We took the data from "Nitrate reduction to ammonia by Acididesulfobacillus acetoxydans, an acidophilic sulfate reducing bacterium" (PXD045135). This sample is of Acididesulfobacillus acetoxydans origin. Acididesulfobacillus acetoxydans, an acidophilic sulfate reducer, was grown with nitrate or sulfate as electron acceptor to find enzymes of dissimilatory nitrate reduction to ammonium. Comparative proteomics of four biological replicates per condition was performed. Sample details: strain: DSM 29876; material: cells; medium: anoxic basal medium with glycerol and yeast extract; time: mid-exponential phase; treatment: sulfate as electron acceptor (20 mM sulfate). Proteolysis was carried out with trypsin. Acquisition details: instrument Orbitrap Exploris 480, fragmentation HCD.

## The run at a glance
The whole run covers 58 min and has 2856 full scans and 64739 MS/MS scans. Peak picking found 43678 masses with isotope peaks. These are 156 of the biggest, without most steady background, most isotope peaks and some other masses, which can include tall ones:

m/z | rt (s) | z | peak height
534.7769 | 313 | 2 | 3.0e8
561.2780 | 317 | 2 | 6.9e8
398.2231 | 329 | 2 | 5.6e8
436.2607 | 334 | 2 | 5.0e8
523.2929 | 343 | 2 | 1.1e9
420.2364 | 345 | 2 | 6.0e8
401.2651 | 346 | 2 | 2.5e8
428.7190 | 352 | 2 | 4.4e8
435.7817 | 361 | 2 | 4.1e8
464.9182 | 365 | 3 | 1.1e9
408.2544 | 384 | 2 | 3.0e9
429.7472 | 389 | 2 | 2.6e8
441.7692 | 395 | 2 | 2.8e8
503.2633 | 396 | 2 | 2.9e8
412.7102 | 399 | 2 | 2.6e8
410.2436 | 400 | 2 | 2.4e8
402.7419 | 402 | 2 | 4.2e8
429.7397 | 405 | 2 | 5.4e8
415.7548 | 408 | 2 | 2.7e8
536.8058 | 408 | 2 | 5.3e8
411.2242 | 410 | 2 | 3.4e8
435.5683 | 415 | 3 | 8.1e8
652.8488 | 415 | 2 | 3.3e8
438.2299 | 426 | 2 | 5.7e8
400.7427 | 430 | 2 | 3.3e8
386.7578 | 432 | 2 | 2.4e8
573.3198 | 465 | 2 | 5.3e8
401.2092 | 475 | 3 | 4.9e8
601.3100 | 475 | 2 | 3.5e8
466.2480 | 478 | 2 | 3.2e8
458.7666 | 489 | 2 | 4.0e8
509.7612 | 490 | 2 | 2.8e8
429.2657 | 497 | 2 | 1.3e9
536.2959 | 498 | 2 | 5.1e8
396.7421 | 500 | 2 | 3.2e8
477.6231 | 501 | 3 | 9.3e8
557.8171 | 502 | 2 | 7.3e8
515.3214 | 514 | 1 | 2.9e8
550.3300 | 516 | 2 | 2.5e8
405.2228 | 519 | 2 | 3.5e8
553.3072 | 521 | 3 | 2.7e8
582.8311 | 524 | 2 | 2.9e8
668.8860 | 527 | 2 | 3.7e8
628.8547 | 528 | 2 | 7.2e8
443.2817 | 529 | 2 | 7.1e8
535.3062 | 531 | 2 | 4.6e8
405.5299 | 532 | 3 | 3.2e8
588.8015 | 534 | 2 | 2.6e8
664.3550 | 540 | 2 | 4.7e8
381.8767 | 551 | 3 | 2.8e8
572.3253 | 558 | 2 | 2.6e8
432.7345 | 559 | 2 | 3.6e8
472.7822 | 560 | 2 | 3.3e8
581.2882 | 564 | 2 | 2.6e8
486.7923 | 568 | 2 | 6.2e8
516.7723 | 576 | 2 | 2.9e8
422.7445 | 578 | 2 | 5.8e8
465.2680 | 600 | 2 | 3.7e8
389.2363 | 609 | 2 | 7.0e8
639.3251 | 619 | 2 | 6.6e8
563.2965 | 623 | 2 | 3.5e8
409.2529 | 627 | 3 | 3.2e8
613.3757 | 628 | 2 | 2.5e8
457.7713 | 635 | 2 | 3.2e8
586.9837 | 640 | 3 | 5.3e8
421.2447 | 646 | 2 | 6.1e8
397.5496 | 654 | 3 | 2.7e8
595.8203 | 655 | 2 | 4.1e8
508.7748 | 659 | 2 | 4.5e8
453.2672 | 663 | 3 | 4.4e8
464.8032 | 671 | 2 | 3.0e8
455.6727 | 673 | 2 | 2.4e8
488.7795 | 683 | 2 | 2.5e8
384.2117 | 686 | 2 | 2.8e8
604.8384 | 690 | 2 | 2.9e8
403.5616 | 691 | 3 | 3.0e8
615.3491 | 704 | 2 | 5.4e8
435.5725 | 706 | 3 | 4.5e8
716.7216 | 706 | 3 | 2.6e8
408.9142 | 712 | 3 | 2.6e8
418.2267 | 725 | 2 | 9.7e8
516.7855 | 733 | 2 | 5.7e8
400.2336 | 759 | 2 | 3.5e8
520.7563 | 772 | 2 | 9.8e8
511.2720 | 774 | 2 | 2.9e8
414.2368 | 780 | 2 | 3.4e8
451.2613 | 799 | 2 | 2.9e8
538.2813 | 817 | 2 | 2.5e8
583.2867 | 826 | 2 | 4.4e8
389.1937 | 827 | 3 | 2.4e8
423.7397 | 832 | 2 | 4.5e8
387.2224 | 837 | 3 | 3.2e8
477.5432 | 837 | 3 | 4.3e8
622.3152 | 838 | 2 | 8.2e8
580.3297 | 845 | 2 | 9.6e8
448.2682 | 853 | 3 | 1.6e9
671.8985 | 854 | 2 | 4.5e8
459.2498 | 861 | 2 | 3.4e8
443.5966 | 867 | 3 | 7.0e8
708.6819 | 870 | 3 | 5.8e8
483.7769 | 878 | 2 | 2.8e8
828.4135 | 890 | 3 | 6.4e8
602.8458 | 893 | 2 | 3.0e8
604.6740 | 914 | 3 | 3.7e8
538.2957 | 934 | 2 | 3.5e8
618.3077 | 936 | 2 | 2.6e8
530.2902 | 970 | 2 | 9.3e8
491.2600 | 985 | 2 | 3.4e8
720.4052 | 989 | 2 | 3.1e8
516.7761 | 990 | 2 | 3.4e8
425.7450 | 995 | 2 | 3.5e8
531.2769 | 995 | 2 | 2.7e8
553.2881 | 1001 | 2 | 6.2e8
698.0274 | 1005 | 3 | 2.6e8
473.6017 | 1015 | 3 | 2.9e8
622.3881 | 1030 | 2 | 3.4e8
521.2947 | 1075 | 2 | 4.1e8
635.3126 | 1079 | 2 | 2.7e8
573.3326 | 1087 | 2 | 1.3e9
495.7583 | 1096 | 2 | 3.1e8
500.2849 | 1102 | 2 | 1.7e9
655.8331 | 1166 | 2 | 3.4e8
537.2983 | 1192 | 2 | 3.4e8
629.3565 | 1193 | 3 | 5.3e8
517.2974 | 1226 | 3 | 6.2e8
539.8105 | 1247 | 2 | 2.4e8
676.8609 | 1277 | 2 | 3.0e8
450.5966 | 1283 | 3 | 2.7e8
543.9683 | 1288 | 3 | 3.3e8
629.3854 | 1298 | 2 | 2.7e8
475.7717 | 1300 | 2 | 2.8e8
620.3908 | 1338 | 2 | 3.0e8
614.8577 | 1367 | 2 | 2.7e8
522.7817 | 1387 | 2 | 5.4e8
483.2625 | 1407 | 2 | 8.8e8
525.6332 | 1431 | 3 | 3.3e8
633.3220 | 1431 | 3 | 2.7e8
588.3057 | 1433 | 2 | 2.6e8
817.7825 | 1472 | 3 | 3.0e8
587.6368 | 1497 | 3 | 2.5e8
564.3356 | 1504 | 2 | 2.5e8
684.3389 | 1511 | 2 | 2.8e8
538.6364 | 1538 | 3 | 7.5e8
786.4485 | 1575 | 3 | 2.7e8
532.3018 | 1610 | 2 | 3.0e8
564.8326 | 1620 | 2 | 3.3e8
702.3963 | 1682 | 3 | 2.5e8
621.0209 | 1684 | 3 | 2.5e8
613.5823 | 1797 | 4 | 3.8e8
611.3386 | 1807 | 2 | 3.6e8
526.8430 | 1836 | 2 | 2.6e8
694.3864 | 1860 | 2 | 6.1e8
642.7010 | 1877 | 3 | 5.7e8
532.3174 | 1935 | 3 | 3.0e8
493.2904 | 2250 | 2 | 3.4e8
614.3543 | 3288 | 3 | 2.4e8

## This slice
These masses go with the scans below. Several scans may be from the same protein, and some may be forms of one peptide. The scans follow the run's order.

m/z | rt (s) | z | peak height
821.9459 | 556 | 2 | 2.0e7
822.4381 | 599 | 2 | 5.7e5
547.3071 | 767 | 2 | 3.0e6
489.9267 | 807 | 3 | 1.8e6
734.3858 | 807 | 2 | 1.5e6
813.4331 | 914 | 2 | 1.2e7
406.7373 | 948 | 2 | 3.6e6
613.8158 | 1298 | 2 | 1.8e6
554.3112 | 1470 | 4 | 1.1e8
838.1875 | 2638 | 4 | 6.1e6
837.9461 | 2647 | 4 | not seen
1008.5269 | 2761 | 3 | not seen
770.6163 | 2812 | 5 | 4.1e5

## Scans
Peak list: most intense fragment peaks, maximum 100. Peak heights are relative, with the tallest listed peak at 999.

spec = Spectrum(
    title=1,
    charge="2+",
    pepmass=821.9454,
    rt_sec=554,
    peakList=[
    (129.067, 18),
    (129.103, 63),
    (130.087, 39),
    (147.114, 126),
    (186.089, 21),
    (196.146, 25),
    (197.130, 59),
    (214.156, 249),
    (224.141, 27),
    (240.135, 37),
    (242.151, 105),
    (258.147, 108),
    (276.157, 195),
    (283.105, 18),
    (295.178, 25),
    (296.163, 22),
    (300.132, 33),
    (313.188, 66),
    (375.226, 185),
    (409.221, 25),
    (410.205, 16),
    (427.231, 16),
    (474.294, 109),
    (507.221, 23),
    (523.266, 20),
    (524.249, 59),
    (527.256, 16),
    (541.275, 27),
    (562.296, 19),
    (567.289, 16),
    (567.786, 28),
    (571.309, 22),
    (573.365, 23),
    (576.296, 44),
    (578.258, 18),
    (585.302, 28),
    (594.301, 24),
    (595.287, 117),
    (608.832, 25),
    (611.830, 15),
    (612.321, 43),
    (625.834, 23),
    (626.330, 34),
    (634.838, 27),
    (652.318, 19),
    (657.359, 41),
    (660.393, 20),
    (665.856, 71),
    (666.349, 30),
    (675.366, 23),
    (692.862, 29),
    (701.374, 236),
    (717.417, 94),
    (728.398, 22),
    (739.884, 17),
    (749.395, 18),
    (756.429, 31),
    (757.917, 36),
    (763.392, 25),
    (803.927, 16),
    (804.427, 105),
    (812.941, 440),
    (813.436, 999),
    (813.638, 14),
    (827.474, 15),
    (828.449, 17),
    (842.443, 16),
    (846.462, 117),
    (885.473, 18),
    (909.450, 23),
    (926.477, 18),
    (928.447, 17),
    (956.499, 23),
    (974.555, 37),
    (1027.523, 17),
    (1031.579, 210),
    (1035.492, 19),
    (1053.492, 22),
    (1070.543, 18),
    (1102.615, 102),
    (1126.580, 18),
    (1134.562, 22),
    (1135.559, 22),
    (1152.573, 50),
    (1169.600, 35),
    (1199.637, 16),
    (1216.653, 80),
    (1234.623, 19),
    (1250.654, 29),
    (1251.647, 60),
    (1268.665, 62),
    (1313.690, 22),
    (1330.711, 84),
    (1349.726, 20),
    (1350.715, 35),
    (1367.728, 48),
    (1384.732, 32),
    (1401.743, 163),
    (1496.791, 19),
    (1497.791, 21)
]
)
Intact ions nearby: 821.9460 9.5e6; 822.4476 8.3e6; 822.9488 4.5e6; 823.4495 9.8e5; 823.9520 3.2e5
Best match: QIANNAGKEGSVVVEK
Confidence: 99%
Runners-up: none
Matched peaks: 147.114 = y1, 276.157 = y2, 375.226 = y3, 474.294 = y4, 573.365 = y5, 660.393 = y6, 717.417 = y7, 846.462 = y8, 974.555 = y9, 1031.579 = y10, 1102.615 = y11, 1216.653 = y12, 608.832 = y12++, 1330.711 = y13, 665.856 = y13++, 1401.743 = y14, 701.374 = y14++, 757.917 = y15++, 242.151 = b2, 313.188 = b3, 427.231 = b4, 541.275 = b5, 612.321 = b6, 926.477 = b9, 1169.600 = b12, 585.302 = b12++, 1268.665 = b13, 634.838 = b13++, 1367.728 = b14, 1496.791 = b15, 129.103 = y1-H2O, 130.087 = y1-NH3, 258.147 = y2-H2O, 828.449 = y8-H2O, 1199.637 = y12-NH3, 1313.690 = y13-NH3, 692.862 = y14-NH3++, 1497.791 = y15-NH3, 749.395 = y15-NH3++, 224.141 = b2-H2O, 295.178 = b3-H2O, 296.163 = b3-NH3, 409.221 = b4-H2O, 410.205 = b4-NH3, 523.266 = b5-H2O, 524.249 = b5-NH3, 594.301 = b6-H2O, 595.287 = b6-NH3, 909.450 = b9-NH3, 1053.492 = b11-NH3, 527.256 = b11-NH3++, 1152.573 = b12-NH3, 576.296 = b12-H2O++, 1250.654 = b13-H2O, 1251.647 = b13-NH3, 625.834 = b13-H2O++, 626.330 = b13-NH3++, 1349.726 = b14-H2O, 1350.715 = b14-NH3, 675.366 = b14-H2O++, 739.884 = b15-H2O++, 214.156 = a2, 812.941 = precursor-H2O++, 813.436 = precursor-NH3++, 129.067 = int AG, 186.089 = int AN, 300.132 = int ANN

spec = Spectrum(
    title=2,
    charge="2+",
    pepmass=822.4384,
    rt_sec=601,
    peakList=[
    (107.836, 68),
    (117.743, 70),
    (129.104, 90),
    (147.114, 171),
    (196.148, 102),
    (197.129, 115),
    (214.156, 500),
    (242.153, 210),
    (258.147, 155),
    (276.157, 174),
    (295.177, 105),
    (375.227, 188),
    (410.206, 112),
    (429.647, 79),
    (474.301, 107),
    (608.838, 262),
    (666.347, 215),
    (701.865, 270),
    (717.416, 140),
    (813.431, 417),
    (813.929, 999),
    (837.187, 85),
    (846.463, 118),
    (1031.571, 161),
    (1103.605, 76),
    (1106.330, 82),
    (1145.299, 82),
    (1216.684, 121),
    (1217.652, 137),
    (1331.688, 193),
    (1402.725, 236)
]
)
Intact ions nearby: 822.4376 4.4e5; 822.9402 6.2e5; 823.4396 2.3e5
Best match: QIANN[+0.9840]AGKEGSVVVEK
Confidence: 40%
Runners-up: QIAN[+0.9840]NAGKEGSVVVEK - 35%
The doubt is over which residue is modified.
Matched peaks for the leading candidate: 147.114 = y1, 276.157 = y2, 375.227 = y3, 474.301 = y4, 717.416 = y7, 846.463 = y8, 1031.571 = y10, 1217.652 = y12, 1331.688 = y13, 666.347 = y13++, 1402.725 = y14, 701.865 = y14++, 242.153 = b2, 129.104 = y1-H2O, 258.147 = y2-H2O, 295.177 = b3-H2O, 410.206 = b4-NH3, 214.156 = a2, 813.431 = precursor-H2O++, 813.929 = precursor-NH3++

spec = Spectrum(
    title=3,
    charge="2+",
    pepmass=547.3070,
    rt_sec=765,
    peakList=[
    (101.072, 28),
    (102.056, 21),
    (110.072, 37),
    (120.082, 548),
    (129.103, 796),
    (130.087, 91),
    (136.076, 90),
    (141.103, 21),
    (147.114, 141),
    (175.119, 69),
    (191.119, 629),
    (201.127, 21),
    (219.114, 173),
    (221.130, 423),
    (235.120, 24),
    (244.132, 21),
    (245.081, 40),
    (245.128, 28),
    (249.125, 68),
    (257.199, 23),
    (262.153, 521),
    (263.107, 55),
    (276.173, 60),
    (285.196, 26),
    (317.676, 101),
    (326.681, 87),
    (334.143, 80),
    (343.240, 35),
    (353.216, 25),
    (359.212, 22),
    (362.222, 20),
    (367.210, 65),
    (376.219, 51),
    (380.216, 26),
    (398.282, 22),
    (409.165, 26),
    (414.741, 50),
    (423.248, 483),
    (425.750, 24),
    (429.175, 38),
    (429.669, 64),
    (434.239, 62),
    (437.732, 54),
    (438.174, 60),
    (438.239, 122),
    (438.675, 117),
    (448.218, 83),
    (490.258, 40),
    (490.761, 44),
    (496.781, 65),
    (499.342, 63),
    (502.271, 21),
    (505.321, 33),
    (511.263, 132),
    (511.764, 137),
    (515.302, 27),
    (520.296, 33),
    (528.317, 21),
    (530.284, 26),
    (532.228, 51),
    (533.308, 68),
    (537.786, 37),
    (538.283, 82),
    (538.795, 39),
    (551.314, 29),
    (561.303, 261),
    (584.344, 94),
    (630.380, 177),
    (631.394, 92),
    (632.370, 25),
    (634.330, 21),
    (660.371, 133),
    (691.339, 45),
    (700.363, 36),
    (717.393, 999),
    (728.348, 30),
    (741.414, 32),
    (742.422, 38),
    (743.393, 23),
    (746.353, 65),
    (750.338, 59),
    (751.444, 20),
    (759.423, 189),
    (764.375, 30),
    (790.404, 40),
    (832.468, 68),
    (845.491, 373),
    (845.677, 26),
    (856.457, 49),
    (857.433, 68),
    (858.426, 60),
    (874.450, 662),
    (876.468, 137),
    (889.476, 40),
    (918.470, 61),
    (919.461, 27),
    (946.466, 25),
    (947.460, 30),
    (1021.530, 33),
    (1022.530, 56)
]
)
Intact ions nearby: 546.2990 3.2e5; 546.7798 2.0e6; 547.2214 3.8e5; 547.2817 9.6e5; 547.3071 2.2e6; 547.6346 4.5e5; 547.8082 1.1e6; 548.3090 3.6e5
Best match: TFKGVLADSR
Confidence: 99%
Runners-up: none
Matched peaks: 175.119 = y1, 262.153 = y2, 448.218 = y4, 561.303 = y5, 660.371 = y6, 717.393 = y7, 845.491 = y8, 423.248 = y8++, 496.781 = y9++, 249.125 = b2, 434.239 = b4, 533.308 = b5, 832.468 = b8, 245.128 = y2-NH3, 700.363 = y7-NH3, 414.741 = y8-NH3++, 359.212 = b3-H2O, 515.302 = b5-H2O, 221.130 = a2, 538.795 = precursor-NH3++, 276.173 = int FK, 285.196 = int KGV, 120.082 = immonium F
Likely co-fragmented peptide: AFDEMRPVK/2 at m/z 546.78, with 147.114 = y1, 219.114 = b2, 334.143 = b3, 499.342 = y4, 630.380 = y5, 759.423 = y6, 874.450 = y7

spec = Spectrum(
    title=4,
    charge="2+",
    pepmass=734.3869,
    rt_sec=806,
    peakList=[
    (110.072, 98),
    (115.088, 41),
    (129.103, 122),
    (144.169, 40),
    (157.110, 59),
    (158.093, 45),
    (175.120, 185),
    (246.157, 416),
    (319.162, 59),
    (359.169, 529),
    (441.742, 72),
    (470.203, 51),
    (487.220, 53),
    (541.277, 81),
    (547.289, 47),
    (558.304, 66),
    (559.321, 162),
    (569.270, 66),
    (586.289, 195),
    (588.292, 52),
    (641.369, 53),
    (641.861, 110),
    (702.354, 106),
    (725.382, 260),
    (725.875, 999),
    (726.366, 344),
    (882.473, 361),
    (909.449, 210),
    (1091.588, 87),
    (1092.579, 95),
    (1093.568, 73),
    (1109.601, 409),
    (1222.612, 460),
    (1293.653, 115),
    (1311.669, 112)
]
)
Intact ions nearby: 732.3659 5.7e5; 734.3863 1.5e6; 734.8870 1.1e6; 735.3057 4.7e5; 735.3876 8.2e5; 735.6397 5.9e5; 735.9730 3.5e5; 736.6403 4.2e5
Best match: RSDQVPPEIAEAR
Confidence: 99%
Runners-up: none
Matched peaks: 175.120 = y1, 246.157 = y2, 559.321 = y5, 882.473 = y8, 441.742 = y8++, 1109.601 = y10, 1311.669 = y12, 359.169 = b3, 586.289 = b5, 909.449 = b8, 1093.568 = b10, 547.289 = b10++, 1222.612 = b11, 1293.653 = b12, 157.110 = y1-H2O, 158.093 = y1-NH3, 1091.588 = y10-H2O, 1092.579 = y10-NH3, 470.203 = b4-NH3, 569.270 = b5-NH3, 558.304 = a5, 725.382 = precursor-H2O++, 725.875 = precursor-NH3++

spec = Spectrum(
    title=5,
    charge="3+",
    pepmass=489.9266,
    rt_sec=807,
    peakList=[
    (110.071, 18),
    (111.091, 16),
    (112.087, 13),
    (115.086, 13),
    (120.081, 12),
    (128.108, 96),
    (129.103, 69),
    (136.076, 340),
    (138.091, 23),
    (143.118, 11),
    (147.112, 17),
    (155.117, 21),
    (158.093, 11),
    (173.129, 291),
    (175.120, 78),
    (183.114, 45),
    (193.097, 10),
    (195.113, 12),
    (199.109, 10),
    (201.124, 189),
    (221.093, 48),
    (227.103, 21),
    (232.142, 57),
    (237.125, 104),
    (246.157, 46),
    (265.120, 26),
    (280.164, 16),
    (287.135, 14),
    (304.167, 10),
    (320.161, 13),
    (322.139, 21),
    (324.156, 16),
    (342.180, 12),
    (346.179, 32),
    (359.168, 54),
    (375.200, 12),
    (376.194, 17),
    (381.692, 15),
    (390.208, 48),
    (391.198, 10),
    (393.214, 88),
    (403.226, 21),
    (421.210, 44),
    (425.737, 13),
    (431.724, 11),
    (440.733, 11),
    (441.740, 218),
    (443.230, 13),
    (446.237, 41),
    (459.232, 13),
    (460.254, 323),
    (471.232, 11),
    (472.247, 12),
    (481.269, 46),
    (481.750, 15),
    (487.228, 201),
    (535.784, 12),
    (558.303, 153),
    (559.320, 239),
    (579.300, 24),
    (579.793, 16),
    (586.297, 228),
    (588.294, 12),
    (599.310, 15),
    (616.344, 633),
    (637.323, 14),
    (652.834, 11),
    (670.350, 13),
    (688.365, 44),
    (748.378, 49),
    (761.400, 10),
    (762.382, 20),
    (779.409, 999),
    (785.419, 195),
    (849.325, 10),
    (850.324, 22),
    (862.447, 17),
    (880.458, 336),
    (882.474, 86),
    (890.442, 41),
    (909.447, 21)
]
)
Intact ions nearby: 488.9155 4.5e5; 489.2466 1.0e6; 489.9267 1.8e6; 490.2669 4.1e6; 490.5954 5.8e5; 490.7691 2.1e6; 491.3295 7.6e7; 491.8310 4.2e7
Same neutral mass as scan 4, in a different charge state and at about the same time. Shared peaks include scan 4's b3, b5, b8, y1, y2, y5, y8 and y8++.
Best match: RSDQVPPEIAEAR
Confidence: 99%
Runners-up: none
Matched peaks: 175.120 = y1, 246.157 = y2, 375.200 = y3, 446.237 = y4, 559.320 = y5, 280.164 = y5++, 688.365 = y6, 785.419 = y7, 393.214 = y7++, 882.474 = y8, 441.740 = y8++, 359.168 = b3, 487.228 = b4, 586.297 = b5, 342.180 = b6++, 909.447 = b8, 158.093 = y1-NH3, 670.350 = y6-H2O, 459.232 = a4, 558.303 = a5, 324.156 = int PPE, 637.323 = int PPEIAE, 112.087 = immonium R-NH3

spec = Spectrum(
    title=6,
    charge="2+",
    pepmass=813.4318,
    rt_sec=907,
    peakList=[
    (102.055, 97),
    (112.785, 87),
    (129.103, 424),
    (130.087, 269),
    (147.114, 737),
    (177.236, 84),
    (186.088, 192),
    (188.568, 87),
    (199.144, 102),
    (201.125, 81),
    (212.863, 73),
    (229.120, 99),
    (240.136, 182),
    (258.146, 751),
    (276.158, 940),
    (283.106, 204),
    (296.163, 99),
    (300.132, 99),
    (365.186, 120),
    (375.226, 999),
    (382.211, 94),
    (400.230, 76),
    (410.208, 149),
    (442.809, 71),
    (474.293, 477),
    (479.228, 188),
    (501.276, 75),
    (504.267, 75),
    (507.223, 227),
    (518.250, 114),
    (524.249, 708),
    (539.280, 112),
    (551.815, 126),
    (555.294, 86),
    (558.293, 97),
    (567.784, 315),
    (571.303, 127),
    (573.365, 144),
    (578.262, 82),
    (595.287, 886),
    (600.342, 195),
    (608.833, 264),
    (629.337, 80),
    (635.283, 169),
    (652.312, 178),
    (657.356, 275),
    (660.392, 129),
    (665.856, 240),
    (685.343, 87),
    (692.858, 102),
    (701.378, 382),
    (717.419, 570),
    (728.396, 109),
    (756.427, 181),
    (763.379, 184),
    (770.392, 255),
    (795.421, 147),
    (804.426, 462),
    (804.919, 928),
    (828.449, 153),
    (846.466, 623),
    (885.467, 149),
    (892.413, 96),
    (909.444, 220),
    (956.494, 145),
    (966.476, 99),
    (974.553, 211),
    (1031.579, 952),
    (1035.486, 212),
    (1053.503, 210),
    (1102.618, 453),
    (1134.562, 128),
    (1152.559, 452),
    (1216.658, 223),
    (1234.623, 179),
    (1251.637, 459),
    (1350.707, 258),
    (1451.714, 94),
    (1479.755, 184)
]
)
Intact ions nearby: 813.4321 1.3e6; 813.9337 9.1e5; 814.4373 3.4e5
Compared with scan 1, this peptide measures about 17.03 Da lighter. Shared peaks include that scan's y8, y9, y10, y11, y12, y12++, y13++ and y14++. Moved by the same mass: that scan's b3 to 296.163, b4 to 410.208, b5 to 524.249, b6 to 595.287, b9 to 909.444.
Best match: [-17.0265]-QIANNAGKEGSVVVEK
Confidence: 99%
Runners-up: none
Matched peaks: 147.114 = y1, 276.158 = y2, 375.226 = y3, 474.293 = y4, 573.365 = y5, 660.392 = y6, 717.419 = y7, 846.466 = y8, 974.553 = y9, 1031.579 = y10, 1102.618 = y11, 551.815 = y11++, 1216.658 = y12, 608.833 = y12++, 665.856 = y13++, 701.378 = y14++, 296.163 = b3, 410.208 = b4, 524.249 = b5, 595.287 = b6, 652.312 = b7, 909.444 = b9, 966.476 = b10, 1053.503 = b11, 1152.559 = b12, 1251.637 = b13, 1350.707 = b14, 1479.755 = b15, 129.103 = y1-H2O, 130.087 = y1-NH3, 258.146 = y2-H2O, 828.449 = y8-H2O, 692.858 = y14-NH3++, 507.223 = b5-NH3, 578.262 = b6-NH3, 635.283 = b7-NH3, 763.379 = b8-NH3, 892.413 = b9-NH3, 1035.486 = b11-H2O, 518.250 = b11-H2O++, 1134.562 = b12-H2O, 567.784 = b12-H2O++, 1234.623 = b13-NH3, 382.211 = a4, 804.426 = precursor-H2O++, 804.919 = precursor-NH3++, 186.088 = int AN, 199.144 = int VV, 201.125 = int VE-CO, 229.120 = int VE, 300.132 = int ANN, 102.055 = immonium E

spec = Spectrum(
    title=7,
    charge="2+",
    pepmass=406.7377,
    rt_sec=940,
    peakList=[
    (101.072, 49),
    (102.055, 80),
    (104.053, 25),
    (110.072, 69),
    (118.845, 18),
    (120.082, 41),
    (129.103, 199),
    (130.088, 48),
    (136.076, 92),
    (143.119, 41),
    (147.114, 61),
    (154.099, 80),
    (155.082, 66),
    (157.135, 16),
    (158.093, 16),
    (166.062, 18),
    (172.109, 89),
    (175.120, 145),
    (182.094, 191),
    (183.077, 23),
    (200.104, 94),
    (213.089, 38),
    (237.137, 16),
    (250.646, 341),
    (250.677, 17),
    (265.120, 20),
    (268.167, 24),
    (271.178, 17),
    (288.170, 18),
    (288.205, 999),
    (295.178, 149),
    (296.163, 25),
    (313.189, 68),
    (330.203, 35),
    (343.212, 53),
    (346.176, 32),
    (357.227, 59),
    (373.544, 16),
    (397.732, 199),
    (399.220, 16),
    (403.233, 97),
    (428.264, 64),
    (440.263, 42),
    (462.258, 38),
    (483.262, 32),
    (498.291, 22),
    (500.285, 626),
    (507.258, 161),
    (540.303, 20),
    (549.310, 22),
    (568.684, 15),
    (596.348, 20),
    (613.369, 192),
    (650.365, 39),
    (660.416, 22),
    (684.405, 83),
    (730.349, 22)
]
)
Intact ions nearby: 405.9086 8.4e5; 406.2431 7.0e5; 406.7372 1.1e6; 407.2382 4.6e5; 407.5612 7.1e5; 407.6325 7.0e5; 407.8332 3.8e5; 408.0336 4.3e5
Best match: QALPDIR
Confidence: 99%
Runners-up: none
Matched peaks: 175.120 = y1, 288.205 = y2, 403.233 = y3, 500.285 = y4, 250.646 = y4++, 613.369 = y5, 684.405 = y6, 200.104 = b2, 313.189 = b3, 158.093 = y1-NH3, 271.178 = y2-NH3, 483.262 = y4-NH3, 596.348 = y5-NH3, 182.094 = b2-H2O, 183.077 = b2-NH3, 295.178 = b3-H2O, 296.163 = b3-NH3, 507.258 = b5-H2O, 101.072 = a1, 172.109 = a2, 397.732 = precursor-H2O++, 213.089 = int PD

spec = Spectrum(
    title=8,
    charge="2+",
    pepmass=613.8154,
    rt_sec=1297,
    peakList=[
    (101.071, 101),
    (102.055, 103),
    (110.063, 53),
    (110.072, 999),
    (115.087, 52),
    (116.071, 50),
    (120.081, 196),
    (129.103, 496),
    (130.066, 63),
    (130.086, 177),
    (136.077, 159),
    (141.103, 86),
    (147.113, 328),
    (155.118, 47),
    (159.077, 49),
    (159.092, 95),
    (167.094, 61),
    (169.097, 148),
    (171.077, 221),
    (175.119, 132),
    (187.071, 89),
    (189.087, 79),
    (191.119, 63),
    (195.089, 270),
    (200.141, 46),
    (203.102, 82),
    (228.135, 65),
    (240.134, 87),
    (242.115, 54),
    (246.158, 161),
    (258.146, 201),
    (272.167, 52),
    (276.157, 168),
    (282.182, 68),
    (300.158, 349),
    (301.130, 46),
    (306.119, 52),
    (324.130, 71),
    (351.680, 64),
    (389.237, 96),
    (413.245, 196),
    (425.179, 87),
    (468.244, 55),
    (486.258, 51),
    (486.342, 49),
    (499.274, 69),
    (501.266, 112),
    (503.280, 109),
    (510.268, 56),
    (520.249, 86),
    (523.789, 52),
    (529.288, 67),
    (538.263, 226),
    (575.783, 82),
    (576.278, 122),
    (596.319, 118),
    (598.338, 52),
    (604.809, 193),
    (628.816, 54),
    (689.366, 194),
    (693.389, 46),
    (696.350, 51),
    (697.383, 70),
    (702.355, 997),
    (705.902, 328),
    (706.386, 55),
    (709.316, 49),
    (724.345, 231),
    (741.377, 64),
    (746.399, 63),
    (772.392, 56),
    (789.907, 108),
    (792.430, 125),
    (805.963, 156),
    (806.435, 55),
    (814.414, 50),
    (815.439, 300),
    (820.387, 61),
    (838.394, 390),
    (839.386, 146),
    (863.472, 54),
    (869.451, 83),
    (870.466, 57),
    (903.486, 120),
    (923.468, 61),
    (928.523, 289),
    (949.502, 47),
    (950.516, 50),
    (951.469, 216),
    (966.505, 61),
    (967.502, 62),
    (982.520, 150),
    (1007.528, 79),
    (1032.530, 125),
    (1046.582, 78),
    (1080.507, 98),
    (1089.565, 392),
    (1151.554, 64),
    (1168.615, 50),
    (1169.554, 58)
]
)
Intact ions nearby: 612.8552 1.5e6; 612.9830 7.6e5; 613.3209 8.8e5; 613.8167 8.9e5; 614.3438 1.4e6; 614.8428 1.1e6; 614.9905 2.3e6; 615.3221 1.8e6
Best match: HGETLWNLEK
Confidence: 99%
Runners-up: none
Matched peaks: 147.113 = y1, 276.157 = y2, 389.237 = y3, 503.280 = y4, 689.366 = y5, 903.486 = y7, 1032.530 = y8, 1089.565 = y9, 195.089 = b2, 324.130 = b3, 425.179 = b4, 538.263 = b5, 724.345 = b6, 838.394 = b7, 951.469 = b8, 1080.507 = b9, 129.103 = y1-H2O, 130.086 = y1-NH3, 258.146 = y2-H2O, 486.258 = y4-NH3, 306.119 = b3-H2O, 520.249 = b5-H2O, 820.387 = b7-H2O, 167.094 = a2, 510.268 = a5, 696.350 = a6, 604.809 = precursor-H2O++, 102.055 = immonium E, 110.072 = immonium H, 159.092 = immonium W
Likely co-fragmented peptide: DAILLPNTSGAR/2 at m/z 614.35, with 175.119 = y1, 187.071 = b2, 246.158 = y2, 300.158 = b3, 702.355 = y7, 815.439 = y8, 928.523 = y9, 982.520 = b10

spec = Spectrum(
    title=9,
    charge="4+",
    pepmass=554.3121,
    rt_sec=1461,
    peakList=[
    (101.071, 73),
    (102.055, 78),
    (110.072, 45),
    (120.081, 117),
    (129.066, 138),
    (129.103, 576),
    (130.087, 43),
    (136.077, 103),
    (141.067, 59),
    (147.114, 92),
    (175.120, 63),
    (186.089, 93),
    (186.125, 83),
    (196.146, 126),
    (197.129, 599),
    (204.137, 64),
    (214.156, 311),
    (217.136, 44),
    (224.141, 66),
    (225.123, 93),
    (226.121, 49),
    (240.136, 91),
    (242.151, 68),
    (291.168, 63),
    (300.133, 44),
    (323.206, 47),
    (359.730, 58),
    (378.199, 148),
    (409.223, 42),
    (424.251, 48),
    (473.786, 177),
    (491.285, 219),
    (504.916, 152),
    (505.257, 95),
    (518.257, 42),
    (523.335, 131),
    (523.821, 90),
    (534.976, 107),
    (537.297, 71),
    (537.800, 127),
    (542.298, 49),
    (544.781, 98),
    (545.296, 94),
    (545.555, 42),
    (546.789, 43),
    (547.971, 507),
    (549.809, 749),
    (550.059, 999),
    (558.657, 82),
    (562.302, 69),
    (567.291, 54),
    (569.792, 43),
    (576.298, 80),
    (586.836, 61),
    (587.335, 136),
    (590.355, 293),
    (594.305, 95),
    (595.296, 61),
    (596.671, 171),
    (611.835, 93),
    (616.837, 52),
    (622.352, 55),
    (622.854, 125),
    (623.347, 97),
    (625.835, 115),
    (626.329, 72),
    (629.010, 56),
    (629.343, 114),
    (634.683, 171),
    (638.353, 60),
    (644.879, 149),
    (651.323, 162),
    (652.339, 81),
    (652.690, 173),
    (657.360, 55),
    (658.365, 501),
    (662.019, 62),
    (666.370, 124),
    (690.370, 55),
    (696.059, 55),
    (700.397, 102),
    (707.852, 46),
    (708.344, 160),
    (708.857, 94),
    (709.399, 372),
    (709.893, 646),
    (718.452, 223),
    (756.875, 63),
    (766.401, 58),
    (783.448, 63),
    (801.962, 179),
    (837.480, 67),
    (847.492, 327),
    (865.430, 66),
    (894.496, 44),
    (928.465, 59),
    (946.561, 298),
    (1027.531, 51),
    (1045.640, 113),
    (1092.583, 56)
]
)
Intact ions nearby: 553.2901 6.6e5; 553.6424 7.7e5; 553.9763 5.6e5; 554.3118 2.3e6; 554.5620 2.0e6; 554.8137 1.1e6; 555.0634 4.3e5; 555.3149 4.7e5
Compared with scan 1, the neutral mass is about 571.34 Da heavier. Recurring here: scan 1's b2 and y1. Shifted by that mass, divided by the ion's charge: scan 1's y2 to 847.492 (y8 here), y3 to 946.561 (y9 here), y4 to 1045.640 (y10 here), y12++ to 894.496 (y18++ here).
Best match: QIANNAGKEGSVVVEKVLSSGK
Confidence: 99%
Runners-up: none
Matched peaks: 147.114 = y1, 204.137 = y2, 291.168 = y3, 378.199 = y4, 491.285 = y5, 590.355 = y6, 718.452 = y7, 359.730 = y7++, 847.492 = y8, 424.251 = y8++, 946.561 = y9, 473.786 = y9++, 1045.640 = y10, 644.879 = y13++, 709.399 = y14++, 801.962 = y16++, 534.976 = y16+++, 837.480 = y17++, 558.657 = y17+++, 894.496 = y18++, 596.671 = y18+++, 634.683 = y19+++, 658.365 = y20+++, 696.059 = y21+++, 242.151 = b2, 542.298 = b16+++, 129.103 = y1-H2O, 130.087 = y1-NH3, 186.125 = y2-H2O, 700.397 = y14-H2O++, 224.141 = b2-H2O, 225.123 = b2-NH3, 409.223 = b4-H2O, 594.305 = b6-H2O, 651.323 = b7-H2O, 576.298 = b12-H2O++, 625.835 = b13-H2O++, 626.329 = b13-NH3++, 101.071 = a1, 214.156 = a2, 549.809 = precursor-H2O++++, 550.059 = precursor-NH3++++, 129.066 = int AG, 186.089 = int AN, 300.133 = int ANN, 102.055 = immonium E

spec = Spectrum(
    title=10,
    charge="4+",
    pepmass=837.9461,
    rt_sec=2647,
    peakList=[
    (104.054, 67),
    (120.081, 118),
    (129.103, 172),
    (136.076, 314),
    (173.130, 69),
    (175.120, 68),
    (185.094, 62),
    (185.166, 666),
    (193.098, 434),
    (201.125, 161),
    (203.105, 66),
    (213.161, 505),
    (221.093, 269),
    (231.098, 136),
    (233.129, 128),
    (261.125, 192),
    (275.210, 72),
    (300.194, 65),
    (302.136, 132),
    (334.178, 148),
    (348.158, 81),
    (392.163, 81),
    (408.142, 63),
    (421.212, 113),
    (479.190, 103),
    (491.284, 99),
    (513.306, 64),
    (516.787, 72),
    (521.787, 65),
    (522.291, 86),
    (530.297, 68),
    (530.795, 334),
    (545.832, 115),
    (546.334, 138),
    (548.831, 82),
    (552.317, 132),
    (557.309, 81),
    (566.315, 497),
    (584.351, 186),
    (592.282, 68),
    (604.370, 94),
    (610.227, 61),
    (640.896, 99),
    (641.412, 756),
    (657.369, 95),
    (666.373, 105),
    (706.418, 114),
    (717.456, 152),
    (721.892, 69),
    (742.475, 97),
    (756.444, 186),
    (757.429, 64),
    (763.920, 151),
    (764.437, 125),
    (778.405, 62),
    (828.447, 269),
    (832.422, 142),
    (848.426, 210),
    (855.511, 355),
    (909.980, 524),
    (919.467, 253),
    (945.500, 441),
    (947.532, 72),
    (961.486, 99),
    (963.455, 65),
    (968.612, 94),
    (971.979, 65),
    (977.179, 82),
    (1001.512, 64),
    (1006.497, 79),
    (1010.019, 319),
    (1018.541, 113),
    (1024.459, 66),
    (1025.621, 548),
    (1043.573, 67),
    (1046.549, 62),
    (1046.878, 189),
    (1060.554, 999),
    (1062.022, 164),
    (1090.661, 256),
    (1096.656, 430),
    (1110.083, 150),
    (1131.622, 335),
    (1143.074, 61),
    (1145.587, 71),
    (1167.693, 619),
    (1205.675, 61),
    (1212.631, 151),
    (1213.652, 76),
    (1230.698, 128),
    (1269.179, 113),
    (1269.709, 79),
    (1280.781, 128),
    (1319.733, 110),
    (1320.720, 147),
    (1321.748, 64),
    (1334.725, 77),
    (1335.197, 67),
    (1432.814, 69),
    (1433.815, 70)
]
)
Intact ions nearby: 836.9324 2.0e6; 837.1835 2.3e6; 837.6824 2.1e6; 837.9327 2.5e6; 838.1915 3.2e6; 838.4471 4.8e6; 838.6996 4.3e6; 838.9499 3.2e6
Best match: unknown

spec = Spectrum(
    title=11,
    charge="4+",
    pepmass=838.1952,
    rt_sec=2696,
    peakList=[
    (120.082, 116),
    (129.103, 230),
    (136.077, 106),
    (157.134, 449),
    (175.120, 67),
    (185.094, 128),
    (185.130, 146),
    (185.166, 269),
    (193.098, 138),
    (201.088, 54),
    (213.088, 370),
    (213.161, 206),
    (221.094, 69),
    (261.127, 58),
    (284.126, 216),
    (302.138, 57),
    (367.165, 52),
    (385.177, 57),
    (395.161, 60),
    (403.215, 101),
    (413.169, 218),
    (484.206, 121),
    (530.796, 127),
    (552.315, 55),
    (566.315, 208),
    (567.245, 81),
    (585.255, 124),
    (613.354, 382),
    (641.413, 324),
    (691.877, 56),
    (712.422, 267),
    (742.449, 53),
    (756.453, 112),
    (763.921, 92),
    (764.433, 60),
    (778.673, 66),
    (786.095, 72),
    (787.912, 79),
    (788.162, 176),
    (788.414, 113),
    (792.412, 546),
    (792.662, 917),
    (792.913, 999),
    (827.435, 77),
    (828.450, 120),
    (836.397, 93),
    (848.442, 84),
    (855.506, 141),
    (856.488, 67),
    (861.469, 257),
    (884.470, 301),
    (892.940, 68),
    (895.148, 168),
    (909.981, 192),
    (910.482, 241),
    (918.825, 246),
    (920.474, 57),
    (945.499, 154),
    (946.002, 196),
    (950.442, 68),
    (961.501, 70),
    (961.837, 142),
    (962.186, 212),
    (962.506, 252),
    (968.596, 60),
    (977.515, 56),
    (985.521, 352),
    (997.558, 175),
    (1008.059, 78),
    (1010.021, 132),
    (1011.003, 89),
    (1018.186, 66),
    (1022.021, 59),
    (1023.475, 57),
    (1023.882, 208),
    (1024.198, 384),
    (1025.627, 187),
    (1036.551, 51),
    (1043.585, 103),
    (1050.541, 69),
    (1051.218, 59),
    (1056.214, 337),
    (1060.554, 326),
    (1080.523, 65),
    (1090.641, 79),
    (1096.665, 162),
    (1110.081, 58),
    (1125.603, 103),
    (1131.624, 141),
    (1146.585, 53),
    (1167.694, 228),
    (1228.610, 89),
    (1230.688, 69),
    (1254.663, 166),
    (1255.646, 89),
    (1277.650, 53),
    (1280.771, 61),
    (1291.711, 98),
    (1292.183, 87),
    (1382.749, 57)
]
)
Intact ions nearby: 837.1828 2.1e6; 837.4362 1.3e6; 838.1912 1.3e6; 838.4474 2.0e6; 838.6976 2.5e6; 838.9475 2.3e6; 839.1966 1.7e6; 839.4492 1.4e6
Best match: VLSSGKGIGFNAVTEAYEDMIAAGIVDPAKVAR
Confidence: 99%
Runners-up: none
Matched peaks: 175.120 = y1, 641.413 = y6, 855.506 = y8, 968.596 = y9, 1025.627 = y10, 1096.665 = y11, 1167.694 = y12, 1280.771 = y13, 763.921 = y15++, 828.450 = y16++, 909.981 = y17++, 945.499 = y18++, 1010.021 = y19++, 1060.554 = y20++, 1110.081 = y21++, 213.161 = b2, 742.449 = b8, 530.796 = b11++, 1131.624 = b12, 566.315 = b12++, 1230.688 = b13, 185.166 = a2, 284.126 = int DPA, 302.138 = int TEA, 120.082 = immonium F, 136.077 = immonium Y, 910.482 = y17++ M+1, 946.002 = y18++ M+1
Likely co-fragmented peptide: AIPDAEATPEVRQMFAQLKEQLGDVPLPMR/4 at m/z 838.44, with 185.130 = b2, 403.215 = y3, 613.354 = y5, 712.422 = y6, 884.470 = y8, 997.558 = y9, 1254.663 = y11, 1382.749 = y12

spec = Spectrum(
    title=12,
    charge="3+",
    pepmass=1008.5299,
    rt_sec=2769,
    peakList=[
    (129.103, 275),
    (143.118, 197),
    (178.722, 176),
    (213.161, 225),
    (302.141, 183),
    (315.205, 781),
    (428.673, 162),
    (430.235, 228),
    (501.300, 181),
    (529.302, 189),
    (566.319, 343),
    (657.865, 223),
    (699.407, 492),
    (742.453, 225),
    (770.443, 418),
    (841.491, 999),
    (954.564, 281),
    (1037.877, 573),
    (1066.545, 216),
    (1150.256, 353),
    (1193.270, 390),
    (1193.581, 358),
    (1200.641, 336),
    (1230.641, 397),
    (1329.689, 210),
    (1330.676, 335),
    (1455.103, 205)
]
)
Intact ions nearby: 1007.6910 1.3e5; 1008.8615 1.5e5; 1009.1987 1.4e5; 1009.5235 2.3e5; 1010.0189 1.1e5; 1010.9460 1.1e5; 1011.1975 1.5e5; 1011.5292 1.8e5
Against scan 11, this peptide measures about 326.18 Da lighter. Shared peaks include scan 11's b2, b8 and b12++. Shifted by that mass: that scan's y12 to 841.491 (y9 here).
Best match: VLSSGKGIGFNAVTEAYEDMIAAGIVDPAK
Confidence: 90%
Runners-up: none
Matched peaks: 315.205 = y3, 430.235 = y4, 529.302 = y5, 699.407 = y7, 770.443 = y8, 841.491 = y9, 954.564 = y10, 1200.641 = y12, 1329.689 = y13, 213.161 = b2, 742.453 = b8, 566.319 = b12++, 129.103 = y1-H2O, 657.865 = b14-NH3++

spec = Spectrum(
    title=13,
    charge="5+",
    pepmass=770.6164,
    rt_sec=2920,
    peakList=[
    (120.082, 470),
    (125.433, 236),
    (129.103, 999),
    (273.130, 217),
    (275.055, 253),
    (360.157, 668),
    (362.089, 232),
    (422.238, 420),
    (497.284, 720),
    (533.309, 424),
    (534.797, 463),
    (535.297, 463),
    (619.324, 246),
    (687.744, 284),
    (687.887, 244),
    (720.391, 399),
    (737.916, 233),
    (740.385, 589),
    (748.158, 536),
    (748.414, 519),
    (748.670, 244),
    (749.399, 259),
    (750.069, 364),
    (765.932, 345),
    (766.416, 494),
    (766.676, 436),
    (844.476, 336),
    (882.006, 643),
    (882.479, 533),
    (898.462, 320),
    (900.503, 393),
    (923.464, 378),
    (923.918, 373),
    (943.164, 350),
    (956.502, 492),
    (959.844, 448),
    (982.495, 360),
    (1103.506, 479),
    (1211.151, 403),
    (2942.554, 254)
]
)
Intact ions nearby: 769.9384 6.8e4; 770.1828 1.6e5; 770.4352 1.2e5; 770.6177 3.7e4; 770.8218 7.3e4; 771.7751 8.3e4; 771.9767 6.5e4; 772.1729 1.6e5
Best match: unknown

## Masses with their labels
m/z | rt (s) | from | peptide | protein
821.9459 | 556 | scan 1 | QIANNAGKEGSVVVEK | groEL
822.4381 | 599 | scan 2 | QIANN[+0.9840]AGKEGSVVVEK (only a guess) | groEL, if the peptide is right
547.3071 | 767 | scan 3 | TFKGVLADSR | Glycerol-3-phosphate responsive antiterminator (A0A8S0XVW6)
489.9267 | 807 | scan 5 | RSDQVPPEIAEAR | rimO
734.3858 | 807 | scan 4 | RSDQVPPEIAEAR | rimO
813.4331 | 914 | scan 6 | [-17.0265]-QIANNAGKEGSVVVEK | groEL
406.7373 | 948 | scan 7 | QALPDIR | rimO
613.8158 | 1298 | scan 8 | HGETLWNLEK | Histidine phosphatase superfamily (A0A8S0VWV4)
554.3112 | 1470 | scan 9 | QIANNAGKEGSVVVEKVLSSGK | groEL
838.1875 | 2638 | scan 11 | VLSSGKGIGFNAVTEAYEDMIAAGIVDPAKVAR | groEL
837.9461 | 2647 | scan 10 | unknown | -
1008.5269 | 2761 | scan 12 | VLSSGKGIGFNAVTEAYEDMIAAGIVDPAK | groEL
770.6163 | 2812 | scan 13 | unknown | -

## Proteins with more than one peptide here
- Scans 1, 6, 9, 11 and 12: 4 peptides of Chaperonin GroEL (groEL, A0A8S0XW11). These scans cover residues 450-498 of its 546 residues. Scan 2 may belong here too.
- Scans 4, 5 and 7: 2 peptides of Ribosomal protein uS12 methylthiotransferase RimO (rimO, A0A8S0X6G2). These scans cover residues 292-298 and 346-358 of its 444 residues.